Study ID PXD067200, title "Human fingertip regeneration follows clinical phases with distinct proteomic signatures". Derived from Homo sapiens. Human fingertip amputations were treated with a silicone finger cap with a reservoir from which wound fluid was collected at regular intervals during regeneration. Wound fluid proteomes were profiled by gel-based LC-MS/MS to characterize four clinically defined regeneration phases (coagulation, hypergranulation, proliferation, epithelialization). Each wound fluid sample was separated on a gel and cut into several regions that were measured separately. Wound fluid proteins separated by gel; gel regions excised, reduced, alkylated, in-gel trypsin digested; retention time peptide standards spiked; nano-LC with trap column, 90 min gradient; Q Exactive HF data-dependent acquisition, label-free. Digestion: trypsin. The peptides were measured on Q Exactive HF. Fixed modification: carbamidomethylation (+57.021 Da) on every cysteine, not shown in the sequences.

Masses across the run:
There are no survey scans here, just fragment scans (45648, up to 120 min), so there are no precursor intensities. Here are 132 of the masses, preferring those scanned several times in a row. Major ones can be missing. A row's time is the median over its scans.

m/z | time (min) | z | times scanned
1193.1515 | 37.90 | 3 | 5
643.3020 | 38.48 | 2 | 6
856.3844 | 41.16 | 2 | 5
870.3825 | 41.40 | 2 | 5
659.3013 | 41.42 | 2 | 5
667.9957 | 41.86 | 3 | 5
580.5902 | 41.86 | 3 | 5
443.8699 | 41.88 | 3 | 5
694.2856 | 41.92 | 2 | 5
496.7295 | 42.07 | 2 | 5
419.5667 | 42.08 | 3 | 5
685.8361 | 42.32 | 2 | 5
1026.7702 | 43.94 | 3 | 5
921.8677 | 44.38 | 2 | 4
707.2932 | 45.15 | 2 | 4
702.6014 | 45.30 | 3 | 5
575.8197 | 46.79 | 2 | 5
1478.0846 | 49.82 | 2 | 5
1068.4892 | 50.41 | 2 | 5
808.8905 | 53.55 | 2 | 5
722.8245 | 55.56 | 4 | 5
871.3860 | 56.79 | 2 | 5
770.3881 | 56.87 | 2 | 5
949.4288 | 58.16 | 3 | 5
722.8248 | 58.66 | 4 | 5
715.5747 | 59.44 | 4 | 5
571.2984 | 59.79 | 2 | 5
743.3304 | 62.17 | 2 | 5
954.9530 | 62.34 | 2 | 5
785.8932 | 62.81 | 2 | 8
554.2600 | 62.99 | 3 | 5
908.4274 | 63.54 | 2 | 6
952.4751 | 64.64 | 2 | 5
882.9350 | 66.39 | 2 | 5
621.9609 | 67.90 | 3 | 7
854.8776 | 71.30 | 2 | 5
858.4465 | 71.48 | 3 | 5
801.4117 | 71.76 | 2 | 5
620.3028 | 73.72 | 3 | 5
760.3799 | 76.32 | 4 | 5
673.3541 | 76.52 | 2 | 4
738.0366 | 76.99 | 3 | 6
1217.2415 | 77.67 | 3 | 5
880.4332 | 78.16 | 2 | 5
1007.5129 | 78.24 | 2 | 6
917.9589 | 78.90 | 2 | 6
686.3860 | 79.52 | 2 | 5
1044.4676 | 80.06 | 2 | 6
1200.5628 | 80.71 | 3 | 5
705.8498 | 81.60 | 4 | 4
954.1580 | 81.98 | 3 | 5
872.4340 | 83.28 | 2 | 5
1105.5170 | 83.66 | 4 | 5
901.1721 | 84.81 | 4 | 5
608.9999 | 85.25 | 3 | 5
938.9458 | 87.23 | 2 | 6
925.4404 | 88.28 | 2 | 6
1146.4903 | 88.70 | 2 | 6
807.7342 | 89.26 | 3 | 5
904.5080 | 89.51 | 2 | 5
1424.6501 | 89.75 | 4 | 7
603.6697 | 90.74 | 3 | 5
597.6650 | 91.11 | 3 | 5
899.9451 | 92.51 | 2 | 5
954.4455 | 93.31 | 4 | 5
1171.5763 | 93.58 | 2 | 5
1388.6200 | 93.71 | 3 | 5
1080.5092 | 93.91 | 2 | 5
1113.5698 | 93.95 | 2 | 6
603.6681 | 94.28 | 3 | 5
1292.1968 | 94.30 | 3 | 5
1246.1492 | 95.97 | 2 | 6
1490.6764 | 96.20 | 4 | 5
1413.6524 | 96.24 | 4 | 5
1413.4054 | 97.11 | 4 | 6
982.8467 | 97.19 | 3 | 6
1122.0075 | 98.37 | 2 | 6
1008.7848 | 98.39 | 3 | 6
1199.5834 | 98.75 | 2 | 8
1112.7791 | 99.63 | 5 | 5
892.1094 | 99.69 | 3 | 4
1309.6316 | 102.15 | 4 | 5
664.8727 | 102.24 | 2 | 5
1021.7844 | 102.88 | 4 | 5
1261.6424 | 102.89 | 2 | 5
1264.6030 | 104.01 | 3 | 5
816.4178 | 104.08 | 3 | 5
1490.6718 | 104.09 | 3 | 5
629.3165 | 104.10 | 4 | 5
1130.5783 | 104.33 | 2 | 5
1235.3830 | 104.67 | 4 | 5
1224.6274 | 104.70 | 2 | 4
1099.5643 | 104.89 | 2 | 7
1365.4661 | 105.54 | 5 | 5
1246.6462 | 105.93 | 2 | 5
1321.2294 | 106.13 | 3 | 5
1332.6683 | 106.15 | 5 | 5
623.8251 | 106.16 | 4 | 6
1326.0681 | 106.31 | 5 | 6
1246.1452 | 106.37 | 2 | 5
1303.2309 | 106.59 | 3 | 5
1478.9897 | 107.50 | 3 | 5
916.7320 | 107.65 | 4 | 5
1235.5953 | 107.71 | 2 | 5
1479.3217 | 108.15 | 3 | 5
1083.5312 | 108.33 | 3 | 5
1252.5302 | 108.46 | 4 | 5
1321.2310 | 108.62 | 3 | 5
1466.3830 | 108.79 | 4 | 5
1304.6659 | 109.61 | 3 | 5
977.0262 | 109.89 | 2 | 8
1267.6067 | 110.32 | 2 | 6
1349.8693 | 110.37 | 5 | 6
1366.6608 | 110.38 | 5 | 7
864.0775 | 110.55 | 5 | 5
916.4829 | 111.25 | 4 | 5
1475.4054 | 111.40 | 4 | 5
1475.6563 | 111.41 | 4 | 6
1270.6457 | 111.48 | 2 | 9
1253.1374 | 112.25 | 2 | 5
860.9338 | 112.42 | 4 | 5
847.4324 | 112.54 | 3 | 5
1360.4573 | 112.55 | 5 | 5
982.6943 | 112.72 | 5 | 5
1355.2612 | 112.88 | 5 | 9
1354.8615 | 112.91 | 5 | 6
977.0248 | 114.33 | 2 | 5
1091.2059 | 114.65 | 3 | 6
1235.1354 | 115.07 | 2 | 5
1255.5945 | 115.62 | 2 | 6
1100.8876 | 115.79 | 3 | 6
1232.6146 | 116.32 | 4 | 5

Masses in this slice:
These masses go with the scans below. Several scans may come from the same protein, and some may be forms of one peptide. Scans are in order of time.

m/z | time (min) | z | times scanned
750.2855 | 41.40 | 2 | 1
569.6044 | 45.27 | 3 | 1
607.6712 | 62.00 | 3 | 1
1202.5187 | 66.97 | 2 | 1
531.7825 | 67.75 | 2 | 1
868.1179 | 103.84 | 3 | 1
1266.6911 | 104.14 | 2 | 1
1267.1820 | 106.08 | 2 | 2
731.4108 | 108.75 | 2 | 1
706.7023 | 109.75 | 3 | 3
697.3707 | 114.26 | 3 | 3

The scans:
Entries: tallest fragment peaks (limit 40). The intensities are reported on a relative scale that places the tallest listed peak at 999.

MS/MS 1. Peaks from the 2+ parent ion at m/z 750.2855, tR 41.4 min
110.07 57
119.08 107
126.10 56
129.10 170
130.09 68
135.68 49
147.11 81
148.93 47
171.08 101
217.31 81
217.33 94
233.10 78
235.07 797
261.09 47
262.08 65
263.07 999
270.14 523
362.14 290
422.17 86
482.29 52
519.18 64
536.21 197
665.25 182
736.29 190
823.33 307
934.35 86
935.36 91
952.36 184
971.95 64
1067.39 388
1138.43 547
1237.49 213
Possible peptides:
1. DM[Oxidation]ASCDINGEDEK: 0.60
Protein: Suppressor of cytokine signaling 6 (SOCS6, O14544), if the peptide is right
Ion assignments: 129.10 is y1-H2O+ | 130.09 is y1-NH3+ | 147.11 is y1+ | 235.07 is a2+ | 263.07 is b2+ | 1237.49 is y11+

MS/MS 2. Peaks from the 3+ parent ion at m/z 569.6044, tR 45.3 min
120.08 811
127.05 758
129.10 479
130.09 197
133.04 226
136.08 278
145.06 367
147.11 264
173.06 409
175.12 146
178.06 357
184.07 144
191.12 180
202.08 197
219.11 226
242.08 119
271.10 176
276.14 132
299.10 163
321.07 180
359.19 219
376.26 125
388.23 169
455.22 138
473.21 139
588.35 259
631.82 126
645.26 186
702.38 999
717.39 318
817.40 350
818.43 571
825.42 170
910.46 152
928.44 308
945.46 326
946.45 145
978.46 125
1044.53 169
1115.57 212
Possible peptides:
1. GDSGGAFAVQDPNDKTK: 0.99
Protein: Complement C1s subcomponent (C1S, P09871)
Ion assignments: 120.08 is imm. F | 129.10 is y1-H2O+ | 130.09 is y1-NH3+ | 145.06 is a2+ | 147.11 is y1+ | 173.06 is b2+ | 184.07 is SGG-H2O internal | 191.12 is AF-CO internal | 202.08 is SGG internal | 219.11 is AF internal | 242.08 is b3-H2O+ | 276.14 is GAF internal | 299.10 is b4-H2O+ | 376.26 is y3+ | 455.22 is PNDK internal | 631.82 is y11++ | 645.26 is b8-H2O+ | 702.38 is y6+ | 817.40 is y7+ | 928.44 is y8-NH3+ | 945.46 is y8+ | 1044.53 is y9+ | 1115.57 is y10+

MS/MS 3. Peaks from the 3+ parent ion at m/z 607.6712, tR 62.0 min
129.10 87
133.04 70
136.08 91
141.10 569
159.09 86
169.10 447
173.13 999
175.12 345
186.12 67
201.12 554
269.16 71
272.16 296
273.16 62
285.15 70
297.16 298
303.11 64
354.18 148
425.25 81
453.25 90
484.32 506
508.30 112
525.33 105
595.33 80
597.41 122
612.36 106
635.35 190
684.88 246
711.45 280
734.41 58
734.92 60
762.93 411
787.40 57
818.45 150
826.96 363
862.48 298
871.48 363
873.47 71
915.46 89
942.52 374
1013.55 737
Possible peptides:
1. PAQGVVTTLENVSPPRR: 0.99
Protein: Fibronectin (FN1, P02751)
Ion assignments: 141.10 is a2+ | 169.10 is b2+ | 173.13 is VT-CO internal | 175.12 is y1+ | 201.12 is VT internal | 269.16 is a3+ | 285.15 is QGV internal | 297.16 is b3+ | 354.18 is b4+ | 425.25 is a5+ | 453.25 is b5+ | 508.30 is y4-NH3+ | 525.33 is y4+ | 595.33 is y5-NH3+ | 612.36 is y5+ | 635.35 is y11++ | 684.88 is y12++ | 734.41 is y13++ | 734.92 is y13++ isotope | 762.93 is y14++ | 818.45 is y15-NH3++ | 826.96 is y15++ | 862.48 is y16++

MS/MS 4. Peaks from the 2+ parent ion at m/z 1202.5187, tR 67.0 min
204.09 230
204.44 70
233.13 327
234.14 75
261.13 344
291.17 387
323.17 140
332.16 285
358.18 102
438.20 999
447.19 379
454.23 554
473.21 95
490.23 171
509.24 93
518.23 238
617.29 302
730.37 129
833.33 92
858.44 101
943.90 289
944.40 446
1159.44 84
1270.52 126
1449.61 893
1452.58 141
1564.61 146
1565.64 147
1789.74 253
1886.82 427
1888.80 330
Possible peptides:
1. M[Oxidation]LADAPPQDPSCCSGALYYGSK: 0.99
Protein: Inter-alpha-trypsin inhibitor heavy chain H2 (ITIH2, P19823)
Ion assignments: 233.13 is a2+ | 234.14 is y2+ | 261.13 is b2+ | 291.17 is y3+ | 323.17 is PPQ internal | 332.16 is b3+ | 438.20 is PPQD internal | 447.19 is b4+ | 454.23 is y4+ | 490.23 is a5+ | 518.23 is b5+ | 617.29 is y5+ | 730.37 is y6+ | 858.44 is y8+ | 943.90 is y17++ | 944.40 is y17++ isotope | 1449.61 is y13+ | 1789.74 is y16+

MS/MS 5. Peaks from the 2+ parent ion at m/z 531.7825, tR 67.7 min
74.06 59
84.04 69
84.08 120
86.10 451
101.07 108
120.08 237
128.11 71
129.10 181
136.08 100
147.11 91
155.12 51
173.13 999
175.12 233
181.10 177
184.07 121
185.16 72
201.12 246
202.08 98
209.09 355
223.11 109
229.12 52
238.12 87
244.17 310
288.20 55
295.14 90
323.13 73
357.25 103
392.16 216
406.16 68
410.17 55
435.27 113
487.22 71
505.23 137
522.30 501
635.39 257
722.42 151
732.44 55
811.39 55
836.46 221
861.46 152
Possible peptides:
1. EPGGSLSFLR: 0.99
Protein: Ankyrin-1 (ANK1, P16157)
Ion assignments: 84.04 is imm. E-H2O | 86.10 is imm. L/I | 120.08 is imm. F | 175.12 is y1+ | 184.07 is GGS-H2O internal | 202.08 is GGS internal | 209.09 is b2-H2O+ | 288.20 is y2+ | 323.13 is b4-H2O+ | 410.17 is b5-H2O+ | 435.27 is y3+ | 522.30 is y4+ | 635.39 is y5+ | 722.42 is y6+ | 836.46 is y8+

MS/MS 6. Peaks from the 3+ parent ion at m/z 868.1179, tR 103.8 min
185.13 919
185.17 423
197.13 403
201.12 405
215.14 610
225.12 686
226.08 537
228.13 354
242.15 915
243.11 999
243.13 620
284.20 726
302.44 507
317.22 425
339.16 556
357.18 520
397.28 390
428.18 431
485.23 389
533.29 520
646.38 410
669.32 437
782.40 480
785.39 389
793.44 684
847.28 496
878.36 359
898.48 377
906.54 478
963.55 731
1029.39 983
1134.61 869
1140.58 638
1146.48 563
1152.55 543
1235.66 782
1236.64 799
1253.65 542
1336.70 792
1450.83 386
Possible peptides:
1. [Formyl]-TLNQPDSQLQLTTGNGLFLSEGLK: 0.65
2. T[Formyl]LNQPDSQLQLTTGNGLFLSEGLK: 0.20
Localization is not certain.
Protein: Alpha-1-antitrypsin (SERPINA1, P01009)
Ion assignments (best match): 215.14 is a2+ | 225.12 is b2-H2O+ | 243.13 is b2+ | 317.22 is y3+ | 339.16 is b3-H2O+ | 357.18 is b3+ | 428.18 is QPDS internal | 485.23 is b4+ | 533.29 is y5+ | 646.38 is y6+ | 669.32 is PDSQLQ internal | 793.44 is y7+ | 963.55 is y9+ | 1134.61 is y11+ | 1235.66 is y12+ | 1336.70 is y13+

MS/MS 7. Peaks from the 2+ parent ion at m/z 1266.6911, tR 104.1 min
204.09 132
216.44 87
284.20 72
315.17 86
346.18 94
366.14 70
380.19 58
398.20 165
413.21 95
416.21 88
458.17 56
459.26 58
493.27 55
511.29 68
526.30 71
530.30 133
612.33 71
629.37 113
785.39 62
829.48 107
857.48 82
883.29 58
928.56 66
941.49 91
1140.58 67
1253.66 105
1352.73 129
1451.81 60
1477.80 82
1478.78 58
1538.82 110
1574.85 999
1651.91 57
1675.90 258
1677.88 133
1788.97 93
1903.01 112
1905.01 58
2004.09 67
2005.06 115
Possible peptides:
1. NSITLTNLTPGTEYVVSIVALNGR: 0.99
Protein: Fibronectin (FN1, P02751)
Ion assignments: 284.20 is IVA internal | 315.17 is b3+ | 346.18 is y3+ | 398.20 is b4-H2O+ | 416.21 is b4+ | 459.26 is y4+ | 511.29 is b5-H2O+ | 530.30 is y5+ | 612.33 is b6-H2O+ | 629.37 is y6+ | 829.48 is y8+ | 857.48 is b8+ | 928.56 is y9+ | 941.49 is b9-NH3+ | 1477.80 is y14+ | 1574.85 is y15+ | 1675.90 is y16+ | 1788.97 is y17+ | 1903.01 is y18+ | 2004.09 is y19+
Probably mixed in: M[Oxidation]PCAEDYLSVVLNQLCVLHEK [z=2] - 413.21 is y3+ | 526.30 is y4+ | 785.39 is y6+ | 883.29 is b7+ | 1140.58 is y9+ | 1352.73 is y11+ | 1451.81 is y12+ | 1651.91 is y14+

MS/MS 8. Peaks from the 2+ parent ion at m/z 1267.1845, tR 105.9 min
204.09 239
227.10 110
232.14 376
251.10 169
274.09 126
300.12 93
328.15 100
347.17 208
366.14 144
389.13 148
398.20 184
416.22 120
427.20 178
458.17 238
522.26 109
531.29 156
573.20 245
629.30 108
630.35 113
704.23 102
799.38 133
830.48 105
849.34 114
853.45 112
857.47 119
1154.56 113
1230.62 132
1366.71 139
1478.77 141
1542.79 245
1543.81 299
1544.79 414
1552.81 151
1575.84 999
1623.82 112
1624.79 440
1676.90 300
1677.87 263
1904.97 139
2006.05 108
Compared with scan 7, the neutral mass is about 0.99 Da heavier. Recurring here: scan 7's b4+ and b8+. Shifted by that mass: that scan's y3+ to 347.17, y5+ to 531.29, y8+ to 830.48, y14+ to 1478.77, y15+ to 1575.84.
Possible peptides:
1. NSITLTNLTPGTEYVVSIVALN[Deamidated]GR: 0.90
Protein: Fibronectin (FN1, P02751)
Ion assignments: 232.14 is y2+ | 347.17 is y3+ | 398.20 is b4-H2O+ | 416.22 is b4+ | 531.29 is y5+ | 630.35 is b6+ | 830.48 is y8+ | 857.47 is b8+ | 1478.77 is y14+ | 1575.84 is y15+ | 1676.90 is y16+

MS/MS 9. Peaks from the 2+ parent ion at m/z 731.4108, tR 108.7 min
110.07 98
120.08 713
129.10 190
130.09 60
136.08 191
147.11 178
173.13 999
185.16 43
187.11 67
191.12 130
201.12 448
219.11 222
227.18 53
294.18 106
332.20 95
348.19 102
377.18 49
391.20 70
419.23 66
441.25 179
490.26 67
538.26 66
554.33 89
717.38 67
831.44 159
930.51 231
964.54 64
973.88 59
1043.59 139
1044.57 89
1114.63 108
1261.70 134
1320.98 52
Possible peptides:
1. TVFALVNYIFFK: 0.99
Protein: Alpha-1-antitrypsin (SERPINA1, P01009)
Ion assignments: 120.08 is imm. F | 129.10 is y1-H2O+ | 130.09 is y1-NH3+ | 136.08 is imm. Y | 147.11 is y1+ | 173.13 is a2+ | 191.12 is FA-CO internal | 201.12 is b2+ | 219.11 is FA internal | 294.18 is y2+ | 332.20 is FAL internal | 348.19 is b3+ | 377.18 is VNY internal | 391.20 is NYI internal | 419.23 is b4+ | 441.25 is y3+ | 554.33 is y4+ | 831.44 is y6+ | 930.51 is y7+ | 1043.59 is y8+ | 1114.63 is y9+ | 1261.70 is y10+

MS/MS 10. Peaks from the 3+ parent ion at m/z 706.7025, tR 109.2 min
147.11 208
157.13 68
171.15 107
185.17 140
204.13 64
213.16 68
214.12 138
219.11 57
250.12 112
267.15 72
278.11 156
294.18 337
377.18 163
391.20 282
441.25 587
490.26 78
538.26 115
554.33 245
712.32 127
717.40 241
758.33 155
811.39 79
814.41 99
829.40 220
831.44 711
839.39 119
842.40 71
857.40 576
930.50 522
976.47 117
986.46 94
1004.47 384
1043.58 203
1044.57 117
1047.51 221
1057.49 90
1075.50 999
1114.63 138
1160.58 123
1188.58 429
Against scan 9, this peptide measures about 656.28 Da heavier. Recurring here: scan 9's y1+, y2+, y3+, y4+, y6+, y7+, y8+ and y9+. Shifted by that mass: that scan's b2+ to 857.40 (b7+ here), b3+ to 1004.47 (b8+ here), b4+ to 1075.50 (b9+ here).
Possible peptides:
1. ELDRDT[Formyl]VFALVNYIFFK: 0.60
2. [Formyl]-ELDRDTVFALVNYIFFK: 0.25
Localization is not certain.
Protein: Alpha-1-antitrypsin (SERPINA1, P01009), if the peptide is right
Ion assignments (best match): 147.11 is y1+ | 185.17 is LV-CO internal | 213.16 is LV internal | 214.12 is VN internal | 219.11 is FA internal | 250.12 is NY-CO internal | 278.11 is NY internal | 294.18 is y2+ | 377.18 is VNY internal | 391.20 is NYI internal | 441.25 is y3+ | 490.26 is LVNY internal | 538.26 is NYIF internal | 554.33 is y4+ | 717.40 is y5+ | 758.33 is b6+ | 814.41 is y6-NH3+ | 829.40 is a7+ | 831.44 is y6+ | 839.39 is b7-H2O+ | 857.40 is b7+ | 930.50 is y7+ | 976.47 is a8+ | 986.46 is b8-H2O+ | 1004.47 is b8+ | 1043.58 is y8+ | 1047.51 is a9+ | 1057.49 is b9-H2O+ | 1075.50 is b9+ | 1114.63 is y9+ | 1188.58 is b10+

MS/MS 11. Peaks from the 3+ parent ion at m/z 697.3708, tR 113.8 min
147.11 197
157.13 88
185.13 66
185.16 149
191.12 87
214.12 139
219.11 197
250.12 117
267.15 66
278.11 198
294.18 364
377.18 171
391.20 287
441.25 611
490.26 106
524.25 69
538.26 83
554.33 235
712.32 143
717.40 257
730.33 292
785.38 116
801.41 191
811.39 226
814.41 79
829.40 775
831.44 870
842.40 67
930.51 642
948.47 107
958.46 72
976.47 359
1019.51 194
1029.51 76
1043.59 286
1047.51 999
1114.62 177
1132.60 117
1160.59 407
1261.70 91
Relative to scan 9, the neutral mass is about 628.28 Da heavier. Shared peaks include that scan's y2+, y3+, y4+, y6+, y7+, y8+, y9+ and y10+. Shifted by that mass: that scan's b2+ to 829.40 (b7+ here), b3+ to 976.47 (b8+ here), b4+ to 1047.51 (b9+ here).
Possible peptides:
1. ELDRDTVFALVNYIFFK: 0.99
Protein: Alpha-1-antitrypsin (SERPINA1, P01009)
Ion assignments: 147.11 is y1+ | 157.13 is AL-CO internal | 185.13 is AL internal | 191.12 is FA-CO internal | 214.12 is VN internal | 219.11 is FA internal | 250.12 is NY-CO internal | 278.11 is NY internal | 294.18 is y2+ | 377.18 is VNY internal | 391.20 is NYI internal | 441.25 is y3+ | 490.26 is LVNY internal | 524.25 is b9++ | 538.26 is NYIF internal | 554.33 is y4+ | 712.32 is b6-H2O+ | 717.40 is y5+ | 730.33 is b6+ | 801.41 is a7+ | 811.39 is b7-H2O+ | 814.41 is y6-NH3+ | 829.40 is b7+ | 831.44 is y6+ | 930.51 is y7+ | 958.46 is b8-H2O+ | 976.47 is b8+ | 1019.51 is a9+ | 1043.59 is y8+ | 1047.51 is b9+ | 1114.62 is y9+ | 1132.60 is a10+ | 1160.59 is b10+ | 1261.70 is y10+

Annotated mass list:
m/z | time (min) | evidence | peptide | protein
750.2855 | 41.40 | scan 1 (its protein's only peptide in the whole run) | DM[Oxidation]ASCDINGEDEK (uncertain) | SOCS6, if the peptide is right (rests on one peptide)
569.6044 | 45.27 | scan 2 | GDSGGAFAVQDPNDKTK | C1S
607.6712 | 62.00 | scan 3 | PAQGVVTTLENVSPPRR | FN1
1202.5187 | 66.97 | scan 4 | M[Oxidation]LADAPPQDPSCCSGALYYGSK | ITIH2
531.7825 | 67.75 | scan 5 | EPGGSLSFLR | ANK1
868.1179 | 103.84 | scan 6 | [Formyl]-TLNQPDSQLQLTTGNGLFLSEGLK (site uncertain) | SERPINA1
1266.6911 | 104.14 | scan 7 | NSITLTNLTPGTEYVVSIVALNGR | FN1
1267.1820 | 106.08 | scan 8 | NSITLTNLTPGTEYVVSIVALN[Deamidated]GR | FN1
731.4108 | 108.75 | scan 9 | TVFALVNYIFFK | SERPINA1
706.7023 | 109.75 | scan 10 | ELDRDT[Formyl]VFALVNYIFFK (uncertain) | SERPINA1, if the peptide is right
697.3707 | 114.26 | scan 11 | ELDRDTVFALVNYIFFK | SERPINA1

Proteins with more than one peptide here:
- Scans 3, 7 and 8: 2 peptides of Fibronectin (FN1, P02751). These scans cover residues 1502-1525 and 1894-1910 of its 2477 residues.
- Scans 6, 9 and 11: 3 peptides of Alpha-1-antitrypsin (SERPINA1, P01009). These scans cover residues 126-149 and 199-215 of its 418 residues. Scan 10 may belong here too.